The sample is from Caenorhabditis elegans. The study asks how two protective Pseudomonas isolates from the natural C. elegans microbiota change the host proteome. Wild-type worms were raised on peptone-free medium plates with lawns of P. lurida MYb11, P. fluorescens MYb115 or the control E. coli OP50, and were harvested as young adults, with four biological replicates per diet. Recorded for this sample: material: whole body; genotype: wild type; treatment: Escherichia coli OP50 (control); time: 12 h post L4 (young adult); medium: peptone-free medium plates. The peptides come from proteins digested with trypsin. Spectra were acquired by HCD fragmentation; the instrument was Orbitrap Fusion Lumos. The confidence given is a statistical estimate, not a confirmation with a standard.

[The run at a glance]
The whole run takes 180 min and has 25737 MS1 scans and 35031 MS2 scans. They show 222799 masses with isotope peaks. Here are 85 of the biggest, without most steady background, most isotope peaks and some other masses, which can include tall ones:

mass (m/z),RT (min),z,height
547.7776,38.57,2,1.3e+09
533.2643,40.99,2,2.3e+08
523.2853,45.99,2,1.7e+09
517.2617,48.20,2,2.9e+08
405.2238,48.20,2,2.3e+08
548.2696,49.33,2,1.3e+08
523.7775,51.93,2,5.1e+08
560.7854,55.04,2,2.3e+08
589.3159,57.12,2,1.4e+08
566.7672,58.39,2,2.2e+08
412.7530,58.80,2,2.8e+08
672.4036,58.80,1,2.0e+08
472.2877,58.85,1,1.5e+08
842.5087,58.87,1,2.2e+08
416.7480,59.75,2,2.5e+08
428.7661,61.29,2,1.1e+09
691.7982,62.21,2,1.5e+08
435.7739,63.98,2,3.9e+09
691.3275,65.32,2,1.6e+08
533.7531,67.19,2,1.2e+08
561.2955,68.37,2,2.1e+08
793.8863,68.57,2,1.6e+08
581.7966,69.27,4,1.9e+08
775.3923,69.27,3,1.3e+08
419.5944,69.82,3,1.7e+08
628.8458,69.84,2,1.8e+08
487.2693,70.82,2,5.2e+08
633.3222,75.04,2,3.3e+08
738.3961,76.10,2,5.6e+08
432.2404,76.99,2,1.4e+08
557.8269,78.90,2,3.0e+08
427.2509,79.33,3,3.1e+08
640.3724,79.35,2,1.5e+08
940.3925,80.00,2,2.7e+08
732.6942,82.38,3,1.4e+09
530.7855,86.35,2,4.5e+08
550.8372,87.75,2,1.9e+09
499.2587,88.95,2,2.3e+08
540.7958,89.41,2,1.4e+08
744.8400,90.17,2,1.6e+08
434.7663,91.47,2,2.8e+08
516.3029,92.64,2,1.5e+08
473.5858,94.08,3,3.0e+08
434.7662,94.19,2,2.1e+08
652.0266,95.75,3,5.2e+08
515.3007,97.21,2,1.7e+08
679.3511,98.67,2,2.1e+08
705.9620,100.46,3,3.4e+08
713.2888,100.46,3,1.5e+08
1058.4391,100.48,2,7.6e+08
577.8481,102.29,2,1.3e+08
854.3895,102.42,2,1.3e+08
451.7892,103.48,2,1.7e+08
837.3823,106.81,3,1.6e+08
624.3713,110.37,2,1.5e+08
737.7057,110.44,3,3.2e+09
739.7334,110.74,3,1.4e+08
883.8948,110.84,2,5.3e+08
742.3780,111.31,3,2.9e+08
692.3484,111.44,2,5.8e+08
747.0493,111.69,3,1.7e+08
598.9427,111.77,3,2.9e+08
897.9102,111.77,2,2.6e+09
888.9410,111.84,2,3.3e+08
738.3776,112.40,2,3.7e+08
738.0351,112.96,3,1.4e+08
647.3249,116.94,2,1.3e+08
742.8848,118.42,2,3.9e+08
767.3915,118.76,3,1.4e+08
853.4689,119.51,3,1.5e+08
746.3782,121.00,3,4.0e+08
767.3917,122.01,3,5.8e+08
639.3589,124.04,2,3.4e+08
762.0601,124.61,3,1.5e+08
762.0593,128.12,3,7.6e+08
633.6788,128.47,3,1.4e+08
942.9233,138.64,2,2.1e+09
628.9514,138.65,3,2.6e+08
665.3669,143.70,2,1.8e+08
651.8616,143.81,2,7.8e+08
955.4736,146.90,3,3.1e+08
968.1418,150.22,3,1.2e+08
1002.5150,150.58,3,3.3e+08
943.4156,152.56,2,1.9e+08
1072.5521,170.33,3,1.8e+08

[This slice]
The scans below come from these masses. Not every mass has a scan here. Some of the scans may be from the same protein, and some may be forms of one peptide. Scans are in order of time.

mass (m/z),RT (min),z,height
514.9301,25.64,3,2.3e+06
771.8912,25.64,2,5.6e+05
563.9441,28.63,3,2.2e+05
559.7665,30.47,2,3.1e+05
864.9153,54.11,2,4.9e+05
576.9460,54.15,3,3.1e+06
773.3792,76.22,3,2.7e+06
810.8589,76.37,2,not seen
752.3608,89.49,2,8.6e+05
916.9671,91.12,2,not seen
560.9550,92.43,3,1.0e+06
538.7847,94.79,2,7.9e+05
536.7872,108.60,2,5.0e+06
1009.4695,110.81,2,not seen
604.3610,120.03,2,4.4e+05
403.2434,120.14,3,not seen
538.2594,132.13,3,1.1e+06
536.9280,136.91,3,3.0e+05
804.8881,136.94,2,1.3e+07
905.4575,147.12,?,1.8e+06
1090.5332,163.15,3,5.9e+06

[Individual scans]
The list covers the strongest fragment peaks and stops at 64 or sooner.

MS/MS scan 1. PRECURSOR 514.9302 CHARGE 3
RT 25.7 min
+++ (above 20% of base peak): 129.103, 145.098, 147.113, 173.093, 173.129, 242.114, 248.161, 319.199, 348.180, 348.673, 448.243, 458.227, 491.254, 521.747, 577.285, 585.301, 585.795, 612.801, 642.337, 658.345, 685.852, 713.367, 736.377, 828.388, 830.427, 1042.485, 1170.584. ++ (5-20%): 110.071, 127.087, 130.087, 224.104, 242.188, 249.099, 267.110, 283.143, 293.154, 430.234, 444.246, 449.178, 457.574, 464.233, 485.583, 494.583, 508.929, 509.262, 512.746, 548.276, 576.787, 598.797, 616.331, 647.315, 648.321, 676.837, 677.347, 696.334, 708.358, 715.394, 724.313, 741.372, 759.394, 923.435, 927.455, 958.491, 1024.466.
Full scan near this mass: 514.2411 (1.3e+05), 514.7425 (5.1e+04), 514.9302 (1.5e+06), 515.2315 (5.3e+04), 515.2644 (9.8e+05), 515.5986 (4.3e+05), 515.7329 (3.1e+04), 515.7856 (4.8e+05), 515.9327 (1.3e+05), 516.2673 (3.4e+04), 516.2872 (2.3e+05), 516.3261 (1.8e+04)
Explained peaks: 147.113 [y1 +K], 248.161 [y2 +T], 319.199 [y3 +A], 448.243 [y4 +E], 585.301 [y5 +H], 293.154 [y5++], 713.367 [y6 +Q], 828.388 [y7 +D], 927.455 [y8 +V], 464.233 [y8++], 1042.485 [y9 +D], 521.747 [y9++], 1170.584 [y10 +K], 585.795 [y10++], 642.337 [y11++ +I], 685.852 [y12++ +S], 457.574 [y12+++], 736.377 [y13++ +T], 491.254 [y13+++], 173.093 [b2 +AT], 616.331 [b6], 715.394 [b7 +V], 830.427 [b8 +D], 958.491 [b9 +Q], 548.276 [b10++ +H], 612.801 [b11++ +E], 648.321 [b12++ +A], 129.103 [y1-H2O], 130.087 [y1-NH3], 430.234 [y4-H2O], 696.334 [y6-NH3], 348.180 [y6-H2O++], 348.673 [y6-NH3++], 1024.466 [y9-H2O], 512.746 [y9-H2O++], 576.787 [y10-H2O++], 577.285 [y10-NH3++], 677.347 [y12-NH3++], 242.114 [b3-H2O], 145.098 [a2], 508.929 [p-H2O+++], 509.262 [p-NH3+++], 242.188 [internal IK], 249.099 [internal HE-H2O], 267.110 [internal HE], 444.246 [internal SIKD], 458.227 [internal KDVD], 110.071 [immonium H]
Ranking:
1. ATSIKDVDQHEATK [very high, 99%]

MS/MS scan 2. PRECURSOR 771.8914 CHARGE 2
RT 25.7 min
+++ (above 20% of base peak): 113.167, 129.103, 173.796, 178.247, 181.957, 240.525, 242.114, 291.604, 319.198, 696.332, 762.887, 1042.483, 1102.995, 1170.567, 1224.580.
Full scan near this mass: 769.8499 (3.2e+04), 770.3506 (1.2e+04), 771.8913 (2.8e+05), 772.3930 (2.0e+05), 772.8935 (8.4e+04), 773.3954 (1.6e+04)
Same neutral mass as scan 1, in a different charge state and at about the same time. Recurring here: scan 1's y3, y9 and y10.
Explained peaks: 319.198 [y3 +ATK], 1042.483 [y9], 1170.567 [y10 +K], 1224.580 [b11], 129.103 [y1-H2O], 696.332 [y6-NH3], 242.114 [b3-H2O], 762.887 [p-H2O++]
Ranking:
1. ATSIKDVDQHEATK [low, 60%]

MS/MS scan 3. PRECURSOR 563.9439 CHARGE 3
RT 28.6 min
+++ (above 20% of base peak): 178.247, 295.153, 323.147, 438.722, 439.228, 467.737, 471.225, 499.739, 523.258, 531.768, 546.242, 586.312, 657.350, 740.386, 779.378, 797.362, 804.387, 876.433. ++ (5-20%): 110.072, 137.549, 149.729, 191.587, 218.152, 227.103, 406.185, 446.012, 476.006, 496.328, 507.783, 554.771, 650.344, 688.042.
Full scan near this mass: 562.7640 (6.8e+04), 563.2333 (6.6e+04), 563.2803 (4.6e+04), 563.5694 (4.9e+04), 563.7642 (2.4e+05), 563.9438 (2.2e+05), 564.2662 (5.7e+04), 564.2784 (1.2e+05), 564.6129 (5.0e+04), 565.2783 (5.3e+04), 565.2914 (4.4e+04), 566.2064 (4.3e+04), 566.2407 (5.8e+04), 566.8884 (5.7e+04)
Explained peaks: 218.152 [y2 +AK], 650.344 [y6], 779.378 [y7 +E], 876.433 [y8 +P], 438.722 [y8++], 797.362 [b7-NH3], 439.228 [y8++ M+1]
Ranking:
1. QEVKEEAPETTTEAK [high, 90%]
Probably co-isolated: GAGHM(+15.99)APQWR, 2+, precursor 563.76. Ions: 323.147 [b4], 586.312 [y4], 657.350 [y5], 804.387 [y6]

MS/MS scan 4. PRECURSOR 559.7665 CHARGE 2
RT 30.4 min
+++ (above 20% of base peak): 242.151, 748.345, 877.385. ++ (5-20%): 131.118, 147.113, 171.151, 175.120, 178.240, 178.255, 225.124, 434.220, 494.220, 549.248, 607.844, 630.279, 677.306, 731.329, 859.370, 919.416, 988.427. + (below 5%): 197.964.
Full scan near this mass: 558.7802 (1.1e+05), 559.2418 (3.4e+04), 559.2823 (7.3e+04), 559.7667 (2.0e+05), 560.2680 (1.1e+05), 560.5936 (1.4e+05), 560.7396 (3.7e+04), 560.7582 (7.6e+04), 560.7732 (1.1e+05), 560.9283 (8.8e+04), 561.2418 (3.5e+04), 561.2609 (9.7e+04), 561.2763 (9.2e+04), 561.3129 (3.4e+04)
Explained peaks: 175.120 [y1 +R], 434.220 [y3 +C(+57.02)V], 549.248 [y4 +D], 677.306 [y5 +Q], 748.345 [y6 +A], 877.385 [y7 +E], 242.151 [b2 +LQ], 859.370 [y7-H2O], 988.427 [y8-NH3], 494.220 [y8-H2O++], 225.124 [b2-NH3]
Ranking:
1. LQEAQDC(+57.02)VR [very high, 99%]

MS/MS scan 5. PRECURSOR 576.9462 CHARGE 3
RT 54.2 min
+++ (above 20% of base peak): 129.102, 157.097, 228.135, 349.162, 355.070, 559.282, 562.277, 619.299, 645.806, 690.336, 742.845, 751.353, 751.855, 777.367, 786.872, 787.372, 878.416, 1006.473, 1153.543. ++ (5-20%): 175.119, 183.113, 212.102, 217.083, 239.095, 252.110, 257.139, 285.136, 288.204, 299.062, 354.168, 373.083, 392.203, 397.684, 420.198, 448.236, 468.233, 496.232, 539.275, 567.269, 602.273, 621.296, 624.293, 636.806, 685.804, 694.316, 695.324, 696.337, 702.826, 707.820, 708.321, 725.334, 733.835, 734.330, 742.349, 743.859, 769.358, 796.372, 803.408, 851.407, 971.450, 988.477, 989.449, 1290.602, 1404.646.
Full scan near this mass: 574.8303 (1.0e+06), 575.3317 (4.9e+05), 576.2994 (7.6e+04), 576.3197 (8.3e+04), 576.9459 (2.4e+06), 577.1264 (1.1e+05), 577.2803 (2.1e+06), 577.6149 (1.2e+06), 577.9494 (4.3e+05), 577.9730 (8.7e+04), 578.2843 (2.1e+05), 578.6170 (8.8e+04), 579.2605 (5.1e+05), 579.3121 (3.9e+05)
Explained peaks: 175.119 [y1 +R], 288.204 [y2 +L], 448.236 [y3 +C(+57.02)], 562.277 [y4 +N], 619.299 [y5 +G], 690.336 [y6 +A], 777.367 [y7 +S], 878.416 [y8 +T], 1006.473 [y9 +Q], 1153.543 [y10 +F], 1290.602 [y11 +H], 645.806 [y11++], 1404.646 [y12 +N], 702.826 [y12++], 751.353 [y13++ +P], 786.872 [y14++ +A], 157.097 [b2 +GV], 228.135 [b3 +A], 602.273 [y5-NH3], 989.449 [y9-NH3], 636.806 [y11-H2O++], 694.316 [y12-NH3++], 742.349 [y13-H2O++], 742.845 [y13-NH3++], 129.102 [a2], 212.102 [internal PN], 252.110 [internal NH], 257.139 [internal HF-CO], 285.136 [internal HF], 349.162 [internal PNH], 420.198 [internal APNH], 496.232 [internal PNHF], 624.293 [internal PNHFQ], 725.334 [internal PNHFQT], 751.855 [y13++ M+1], 787.372 [y14++ M+1]
Ranking:
1. GVAPNHFQTSAGNC(+57.02)LR [very high, 99%]

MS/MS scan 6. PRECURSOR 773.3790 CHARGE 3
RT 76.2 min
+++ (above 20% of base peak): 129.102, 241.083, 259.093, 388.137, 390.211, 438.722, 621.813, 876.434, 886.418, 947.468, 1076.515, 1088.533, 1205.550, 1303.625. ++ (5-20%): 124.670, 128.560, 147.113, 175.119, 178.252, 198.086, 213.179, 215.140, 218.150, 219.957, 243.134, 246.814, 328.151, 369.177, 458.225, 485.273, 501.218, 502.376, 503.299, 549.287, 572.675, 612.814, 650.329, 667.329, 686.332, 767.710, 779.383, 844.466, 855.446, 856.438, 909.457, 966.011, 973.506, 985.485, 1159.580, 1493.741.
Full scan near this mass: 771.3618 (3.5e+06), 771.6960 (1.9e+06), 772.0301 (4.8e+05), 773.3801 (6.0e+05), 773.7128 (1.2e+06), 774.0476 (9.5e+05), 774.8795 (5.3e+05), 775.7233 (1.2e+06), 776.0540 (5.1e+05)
Relative to scan 3, this peptide measures about 628.31 Da heavier. Recurring here: scan 3's y2, y6, y7, y8 and y8++.
Explained peaks: 147.113 [y1 +K], 218.150 [y2 +A], 549.287 [y5 +TTE], 650.329 [y6 +T], 779.383 [y7 +E], 876.434 [y8 +P], 438.722 [y8++], 947.468 [y9 +A], 1076.515 [y10 +E], 1205.550 [y11 +E], 667.329 [y12++ +K], 909.457 [y16++], 966.011 [y17++ +I], 259.093 [b2 +(+42.01)-SE], 388.137 [b3 +E], 501.218 [b4 +I], 886.418 [b7 +KQE], 985.485 [b8 +V], 621.813 [b10++ +KE], 686.332 [b11++ +E], 129.102 [y1-H2O], 241.083 [b2-H2O], 612.814 [b10-H2O++], 767.710 [p-NH3+++], 215.140 [internal EI-CO], 243.134 [internal EI], 328.151 [internal PET], 458.225 [internal KEEA], 485.273 [internal KQEV]
Ranking:
1. (+42.01)-SEEIKQEVKEEAPETTTEAK [very high, 99%]

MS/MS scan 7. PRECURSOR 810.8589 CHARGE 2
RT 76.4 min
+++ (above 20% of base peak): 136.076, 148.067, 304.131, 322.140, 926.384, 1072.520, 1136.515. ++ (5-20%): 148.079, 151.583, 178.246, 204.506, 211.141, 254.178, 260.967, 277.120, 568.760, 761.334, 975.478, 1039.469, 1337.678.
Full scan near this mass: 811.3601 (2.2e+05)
Explained peaks: 926.384 [y8], 1039.469 [y9 +L], 1136.515 [y10 +P], 568.760 [y10++], 322.140 [b3 +GTY], 761.334 [y7-CH4SO], 1072.520 [y10-CH4SO], 304.131 [b3-H2O], 136.076 [immonium Y]
Ranking:
1. GTYYPLTGM(+15.99)DEETK [high, 90%]

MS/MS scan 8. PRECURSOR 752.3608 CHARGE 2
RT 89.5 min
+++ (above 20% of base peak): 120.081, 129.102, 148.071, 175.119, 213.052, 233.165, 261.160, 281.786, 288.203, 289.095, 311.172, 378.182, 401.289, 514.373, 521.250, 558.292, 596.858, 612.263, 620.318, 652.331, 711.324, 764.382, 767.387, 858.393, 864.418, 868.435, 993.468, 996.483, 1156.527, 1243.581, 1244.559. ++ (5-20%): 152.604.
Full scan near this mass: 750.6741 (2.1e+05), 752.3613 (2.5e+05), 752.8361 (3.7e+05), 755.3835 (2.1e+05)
Explained peaks: 378.182 [y3 +C(+57.02)AK], 864.418 [y8], 993.468 [y9 +E], 1156.527 [y10 +Y], 1243.581 [y11 +S], 261.160 [b2 +LF], 129.102 [y1-H2O], 233.165 [a2], 120.081 [immonium F]
Ranking:
1. LFSYESTNAIC(+57.02)AK [high, 90%]

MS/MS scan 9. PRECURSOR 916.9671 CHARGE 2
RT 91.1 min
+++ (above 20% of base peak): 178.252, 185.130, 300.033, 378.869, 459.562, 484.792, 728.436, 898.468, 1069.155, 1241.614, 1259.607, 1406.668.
Explained peaks: 728.436 [y7], 1259.607 [y12], 1406.668 [y13 +F], 185.130 [b2 +AL], 1241.614 [y12-H2O]
Ranking:
1. ALLEFGTDEEPAKGEVK [high, 90%]

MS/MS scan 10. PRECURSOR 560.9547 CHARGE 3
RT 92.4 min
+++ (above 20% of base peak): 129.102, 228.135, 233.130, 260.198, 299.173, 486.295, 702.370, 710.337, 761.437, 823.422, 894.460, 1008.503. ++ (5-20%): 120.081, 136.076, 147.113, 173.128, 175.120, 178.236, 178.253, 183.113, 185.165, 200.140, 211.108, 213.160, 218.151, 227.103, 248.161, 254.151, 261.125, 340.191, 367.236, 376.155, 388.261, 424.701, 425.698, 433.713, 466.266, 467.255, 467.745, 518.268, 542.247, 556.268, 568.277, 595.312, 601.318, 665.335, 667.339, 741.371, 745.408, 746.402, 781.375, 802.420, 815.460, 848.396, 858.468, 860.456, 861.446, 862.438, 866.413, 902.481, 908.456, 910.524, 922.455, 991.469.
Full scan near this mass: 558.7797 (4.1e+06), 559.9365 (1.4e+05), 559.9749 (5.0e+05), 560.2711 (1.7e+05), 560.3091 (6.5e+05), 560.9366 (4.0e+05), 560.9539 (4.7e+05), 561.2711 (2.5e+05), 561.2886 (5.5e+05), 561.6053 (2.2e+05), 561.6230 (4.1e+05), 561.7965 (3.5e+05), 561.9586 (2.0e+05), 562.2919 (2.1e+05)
Explained peaks: 147.113 [y1 +K], 260.198 [y2 +L], 486.295 [y4 +PE], 601.318 [y5 +D], 702.370 [y6 +T], 815.460 [y7 +I], 902.481 [y8 +S], 518.268 [b4], 665.335 [b5 +F], 866.413 [b7 +NS], 433.713 [b7++], 129.102 [y1-H2O], 848.396 [b7-H2O], 424.701 [b7-H2O++], 340.191 [internal PEL], 120.081 [immonium F]
Ranking:
1. M(+15.99)KEIFNSITDPELK [very high, 99%]

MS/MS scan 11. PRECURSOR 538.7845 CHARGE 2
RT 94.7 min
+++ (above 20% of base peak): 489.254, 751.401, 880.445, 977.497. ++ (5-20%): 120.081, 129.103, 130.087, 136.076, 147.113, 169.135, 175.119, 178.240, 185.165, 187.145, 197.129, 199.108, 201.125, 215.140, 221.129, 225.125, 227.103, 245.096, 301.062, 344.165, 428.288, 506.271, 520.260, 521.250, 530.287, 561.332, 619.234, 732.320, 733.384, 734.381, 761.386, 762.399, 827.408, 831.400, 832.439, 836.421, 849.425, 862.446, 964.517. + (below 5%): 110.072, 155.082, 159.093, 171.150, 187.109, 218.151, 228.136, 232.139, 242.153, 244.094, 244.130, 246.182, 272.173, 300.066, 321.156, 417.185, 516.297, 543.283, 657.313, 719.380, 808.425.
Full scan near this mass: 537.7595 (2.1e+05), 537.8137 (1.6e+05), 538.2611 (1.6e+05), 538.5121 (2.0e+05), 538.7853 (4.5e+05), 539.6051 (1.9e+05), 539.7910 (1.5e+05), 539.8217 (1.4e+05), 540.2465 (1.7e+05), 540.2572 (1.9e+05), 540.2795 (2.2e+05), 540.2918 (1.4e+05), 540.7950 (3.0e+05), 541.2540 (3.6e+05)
Explained peaks: 147.113 [y1 +K], 246.182 [y2 +V], 561.332 [y5 +SDL], 751.401 [y6 +W(+3.99)], 880.445 [y7 +E], 977.497 [y8 +P], 489.254 [y8++], 197.129 [b2 +VP], 129.103 [y1-H2O], 130.087 [y1-NH3], 733.384 [y6-H2O], 734.381 [y6-NH3], 169.135 [a2], 199.108 [internal PE-CO], 227.103 [internal PE], 619.234 [internal PEW(+3.99)SD], 732.320 [internal PEW(+3.99)SDL], 159.093 [immonium W]
Ranking:
1. VPEW(+3.99)SDLVK [high, 90%]

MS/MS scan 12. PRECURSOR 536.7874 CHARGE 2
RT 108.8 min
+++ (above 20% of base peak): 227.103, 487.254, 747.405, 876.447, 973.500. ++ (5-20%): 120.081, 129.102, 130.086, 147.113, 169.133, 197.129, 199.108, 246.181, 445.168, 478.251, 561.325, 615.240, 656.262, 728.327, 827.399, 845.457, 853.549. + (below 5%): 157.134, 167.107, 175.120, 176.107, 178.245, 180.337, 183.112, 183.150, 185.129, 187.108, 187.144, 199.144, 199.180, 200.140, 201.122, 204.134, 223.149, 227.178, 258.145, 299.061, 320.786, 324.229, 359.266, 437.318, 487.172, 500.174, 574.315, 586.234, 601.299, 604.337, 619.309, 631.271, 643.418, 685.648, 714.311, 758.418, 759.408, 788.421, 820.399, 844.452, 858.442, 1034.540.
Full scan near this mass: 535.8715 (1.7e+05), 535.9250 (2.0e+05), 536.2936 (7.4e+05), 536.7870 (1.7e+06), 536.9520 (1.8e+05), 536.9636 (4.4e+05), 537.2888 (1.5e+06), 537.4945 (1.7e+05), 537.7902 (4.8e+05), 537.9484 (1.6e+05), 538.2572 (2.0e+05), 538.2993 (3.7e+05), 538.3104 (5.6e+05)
Relative to scan 11, this peptide measures about 3.99 Da lighter. The peaks in common include scan 11's b2, y1, y2 and y5. Moved by the same mass, divided by the ion's charge: scan 11's y6 to 747.405, y7 to 876.447, y8 to 973.500, y8++ to 487.254.
Explained peaks: 147.113 [y1 +K], 246.181 [y2 +V], 359.266 [y3 +L], 561.325 [y5 +SD], 747.405 [y6 +W], 876.447 [y7 +E], 973.500 [y8 +P], 487.254 [y8++], 197.129 [b2 +VP], 714.311 [b6], 827.399 [b7 +L], 129.102 [y1-H2O], 130.086 [y1-NH3], 858.442 [y7-H2O], 478.251 [y8-H2O++], 169.133 [a2], 199.108 [internal PE-CO], 227.103 [internal PE], 615.240 [internal PEWSD], 728.327 [internal PEWSDL]
Ranking:
1. VPEWSDLVK [very high, 99%]

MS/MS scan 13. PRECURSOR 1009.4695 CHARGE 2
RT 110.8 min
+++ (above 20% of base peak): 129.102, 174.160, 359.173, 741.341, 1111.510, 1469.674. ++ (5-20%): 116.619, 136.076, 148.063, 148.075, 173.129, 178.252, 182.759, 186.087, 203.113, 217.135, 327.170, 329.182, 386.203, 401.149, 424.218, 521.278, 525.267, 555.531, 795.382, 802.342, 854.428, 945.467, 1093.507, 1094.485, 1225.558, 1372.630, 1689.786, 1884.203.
Explained peaks: 424.218 [y3 +NYK], 525.267 [y4 +T], 741.341 [y6 +SE], 854.428 [y7 +L], 1111.510 [y9 +PC(+57.02)], 1225.558 [y10 +N], 1372.630 [y11 +F], 1469.674 [y12 +P], 329.182 [b3 +SLQ], 386.203 [b4 +G], 129.102 [y1-H2O], 1093.507 [y9-H2O], 1094.485 [y9-NH3], 173.129 [a2], 186.087 [internal QG], 359.173 [internal PFN], 136.076 [immonium Y]
Ranking:
1. SLQGYPFNPC(+57.02)LSETNYK [very high, 99%]

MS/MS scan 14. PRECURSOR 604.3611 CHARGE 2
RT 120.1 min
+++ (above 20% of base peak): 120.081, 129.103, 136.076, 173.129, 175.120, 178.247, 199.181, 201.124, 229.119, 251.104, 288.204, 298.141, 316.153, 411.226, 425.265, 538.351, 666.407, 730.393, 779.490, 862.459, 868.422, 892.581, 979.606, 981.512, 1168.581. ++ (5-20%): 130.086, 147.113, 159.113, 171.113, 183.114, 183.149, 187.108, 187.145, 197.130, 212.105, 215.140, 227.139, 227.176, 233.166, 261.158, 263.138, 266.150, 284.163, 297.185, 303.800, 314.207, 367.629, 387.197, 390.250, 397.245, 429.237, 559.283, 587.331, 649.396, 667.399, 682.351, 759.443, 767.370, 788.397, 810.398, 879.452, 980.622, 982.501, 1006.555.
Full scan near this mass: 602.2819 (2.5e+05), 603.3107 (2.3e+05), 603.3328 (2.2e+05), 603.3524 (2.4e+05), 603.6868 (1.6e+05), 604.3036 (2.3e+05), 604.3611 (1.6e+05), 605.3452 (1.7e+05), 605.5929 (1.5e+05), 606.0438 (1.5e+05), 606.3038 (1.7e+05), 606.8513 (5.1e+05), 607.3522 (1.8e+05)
Explained peaks: 175.120 [y1 +R], 288.204 [y2 +I], 425.265 [y3 +H], 538.351 [y4 +I], 666.407 [y5 +Q], 779.490 [y6 +L], 390.250 [y6++], 892.581 [y7 +L], 979.606 [y8 +S], 229.119 [b2 +DL], 316.153 [b3 +S], 429.237 [b4 +L], 298.141 [b3-H2O], 411.226 [b4-H2O], 201.124 [a2], 199.181 [internal LL-CO], 227.176 [internal LL], 314.207 [internal LSL]
Ranking:
1. DLSLLQIHIR [very high, 99%]

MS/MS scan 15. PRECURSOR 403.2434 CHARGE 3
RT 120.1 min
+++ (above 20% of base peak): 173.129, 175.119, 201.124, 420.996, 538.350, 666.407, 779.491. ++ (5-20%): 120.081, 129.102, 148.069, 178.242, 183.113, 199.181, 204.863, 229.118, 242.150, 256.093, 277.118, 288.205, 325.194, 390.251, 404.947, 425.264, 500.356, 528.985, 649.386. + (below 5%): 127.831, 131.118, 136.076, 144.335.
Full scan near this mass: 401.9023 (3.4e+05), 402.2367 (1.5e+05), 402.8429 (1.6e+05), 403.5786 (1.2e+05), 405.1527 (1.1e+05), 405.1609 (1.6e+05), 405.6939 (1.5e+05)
The same neutral mass as scan 14, in a different charge state and at about the same time. The peaks in common include scan 14's b2, y1, y2, y3, y4, y5, y6 and y6++.
Explained peaks: 175.119 [y1 +R], 288.205 [y2 +I], 425.264 [y3 +H], 538.350 [y4 +I], 666.407 [y5 +Q], 779.491 [y6 +L], 390.251 [y6++], 229.118 [b2 +DL], 649.386 [y5-NH3], 325.194 [y5-NH3++], 201.124 [a2], 242.150 [internal LQ]
Ranking:
1. DLSLLQIHIR [very high, 99%]

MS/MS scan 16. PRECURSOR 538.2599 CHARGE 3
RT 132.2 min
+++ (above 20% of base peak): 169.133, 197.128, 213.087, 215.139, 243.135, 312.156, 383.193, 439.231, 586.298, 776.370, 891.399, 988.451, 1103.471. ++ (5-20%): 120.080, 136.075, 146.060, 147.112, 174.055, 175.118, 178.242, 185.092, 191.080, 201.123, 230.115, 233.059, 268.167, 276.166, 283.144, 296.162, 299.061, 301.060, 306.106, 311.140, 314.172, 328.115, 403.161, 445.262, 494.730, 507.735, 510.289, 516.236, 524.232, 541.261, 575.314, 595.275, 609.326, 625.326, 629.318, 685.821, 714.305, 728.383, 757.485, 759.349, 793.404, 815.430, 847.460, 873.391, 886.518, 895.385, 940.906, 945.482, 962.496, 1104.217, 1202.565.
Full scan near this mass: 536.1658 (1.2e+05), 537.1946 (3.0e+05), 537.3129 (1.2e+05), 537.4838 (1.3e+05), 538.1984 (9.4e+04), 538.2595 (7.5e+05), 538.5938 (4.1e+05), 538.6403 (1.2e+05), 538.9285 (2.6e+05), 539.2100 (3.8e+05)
Explained peaks: 175.118 [y1 +R], 276.166 [y2 +T], 439.231 [y3 +Y], 586.298 [y4 +F], 776.370 [y5 +W(+3.99)], 891.399 [y6 +D], 988.451 [y7 +P], 494.730 [y7++], 1103.471 [y8 +D], 685.821 [y11++ +APV], 243.135 [b2 +EL], 314.172 [b3 +A], 510.289 [b5 +PV], 625.326 [b6 +D], 759.349 [y5-NH3], 873.391 [y6-H2O], 296.162 [b3-H2O], 215.139 [a2], 169.133 [internal PV-CO], 185.092 [internal DP-CO], 197.128 [internal PV], 213.087 [internal DP], 268.167 [internal APV], 283.144 [internal FY-CO], 306.106 [internal DW(+3.99)], 311.140 [internal FY], 312.156 [internal PVD], 328.115 [internal DPD], 383.193 [internal APVD], 403.161 [internal PDW(+3.99)], 524.232 [internal PVDPD], 714.305 [internal PVDPDW(+3.99)], 120.080 [immonium F], 136.075 [immonium Y]
Ranking:
1. ELAPVDPDW(+3.99)FYTR [high, 90%]

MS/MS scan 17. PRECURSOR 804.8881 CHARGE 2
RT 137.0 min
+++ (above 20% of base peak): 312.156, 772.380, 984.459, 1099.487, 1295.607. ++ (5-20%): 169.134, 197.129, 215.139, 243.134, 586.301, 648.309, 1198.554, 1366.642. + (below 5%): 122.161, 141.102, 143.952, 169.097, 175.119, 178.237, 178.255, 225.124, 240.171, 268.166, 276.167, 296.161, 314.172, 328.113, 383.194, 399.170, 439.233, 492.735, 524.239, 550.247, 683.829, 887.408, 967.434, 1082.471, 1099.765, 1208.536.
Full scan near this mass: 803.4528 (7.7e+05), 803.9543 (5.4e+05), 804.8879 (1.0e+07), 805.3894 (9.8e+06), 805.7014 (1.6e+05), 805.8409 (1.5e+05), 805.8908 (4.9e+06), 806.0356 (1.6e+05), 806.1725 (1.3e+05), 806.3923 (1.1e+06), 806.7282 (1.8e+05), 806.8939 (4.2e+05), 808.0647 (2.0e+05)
Against scan 16, the neutral mass is about 4.00 Da lighter. The peaks in common include scan 16's b2, b3, y1, y2, y3 and y4. Shifted by that mass, divided by the ion's charge: scan 16's y5 to 772.380, y6 to 887.408, y7 to 984.459, y7++ to 492.735, y8 to 1099.487.
Explained peaks: 175.119 [y1 +R], 276.167 [y2 +T], 439.233 [y3 +Y], 586.301 [y4 +F], 772.380 [y5 +W], 887.408 [y6 +D], 984.459 [y7 +P], 492.735 [y7++], 1099.487 [y8 +D], 550.247 [y8++], 1198.554 [y9 +V], 1295.607 [y10 +P], 648.309 [y10++], 1366.642 [y11 +A], 683.829 [y11++], 243.134 [b2 +EL], 314.172 [b3 +A], 967.434 [y7-NH3], 1082.471 [y8-NH3], 225.124 [b2-H2O], 296.161 [b3-H2O], 215.139 [a2], 141.102 [internal AP-CO], 169.097 [internal AP], 169.134 [internal PV-CO], 197.129 [internal PV], 268.166 [internal APV], 312.156 [internal PVD], 328.113 [internal DPD], 383.194 [internal APVD], 399.170 [internal PDW], 524.239 [internal PVDPD]
Ranking:
1. ELAPVDPDWFYTR [very high, 99%]

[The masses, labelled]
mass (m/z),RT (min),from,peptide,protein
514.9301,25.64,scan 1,ATSIKDVDQHEATK,rps-19
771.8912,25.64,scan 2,ATSIKDVDQHEATK (uncertain),"rps-19, if the peptide is right"
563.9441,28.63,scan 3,QEVKEEAPETTTEAK,hrpr-1
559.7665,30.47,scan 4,LQEAQDC(+57.02)VR,hpo-29
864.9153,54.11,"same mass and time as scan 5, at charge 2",GVAPNHFQTSAGNC(+57.02)LR,rps-19
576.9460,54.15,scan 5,GVAPNHFQTSAGNC(+57.02)LR,rps-19
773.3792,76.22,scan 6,(+42.01)-SEEIKQEVKEEAPETTTEAK,hrpr-1
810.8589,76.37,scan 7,GTYYPLTGM(+15.99)DEETK,ZC434.8
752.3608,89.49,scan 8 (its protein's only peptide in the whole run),LFSYESTNAIC(+57.02)AK,Apple domain-containing protein (Q94312) (rests on one peptide)
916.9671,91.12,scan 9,ALLEFGTDEEPAKGEVK,txdc-12.2
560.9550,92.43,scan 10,M(+15.99)KEIFNSITDPELK,ZC434.8
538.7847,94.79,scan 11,VPEW(+3.99)SDLVK,rps-19
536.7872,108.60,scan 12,VPEWSDLVK,rps-19
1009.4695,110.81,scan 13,SLQGYPFNPC(+57.02)LSETNYK,ZC434.8
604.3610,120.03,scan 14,DLSLLQIHIR,hpo-29
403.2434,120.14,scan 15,DLSLLQIHIR,hpo-29
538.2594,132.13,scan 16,ELAPVDPDW(+3.99)FYTR,rps-19
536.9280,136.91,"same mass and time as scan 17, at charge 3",ELAPVDPDWFYTR,rps-19
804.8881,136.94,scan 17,ELAPVDPDWFYTR,rps-19
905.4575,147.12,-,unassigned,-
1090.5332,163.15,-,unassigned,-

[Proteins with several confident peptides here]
- Scans 1, 5, 11, 12, 16 and 17: 4 peptides of Small ribosomal subunit protein eS19 (rps-19, O18650). These scans cover residues 4-17, 31-39, 45-57 and 86-101 of its 146 residues. Scan 2 may belong here too.
- Scans 3 and 6: 2 peptides of RRM domain-containing protein (hrpr-1, Q9NLD1). These scans cover residues 2-21 of its 611 residues.
- Scans 4, 14 and 15: 2 peptides of N-alpha-acetyltransferase 16, NatA auxiliary subunit (hpo-29, Q8WTL6). These scans cover residues 69-77 and 126-135 of its 852 residues.
- Scans 7, 10 and 13: 3 peptides of Probable arginine kinase ZC434.8 (ZC434.8, Q27535). These scans cover residues 133-149 and 155-182 of its 360 residues.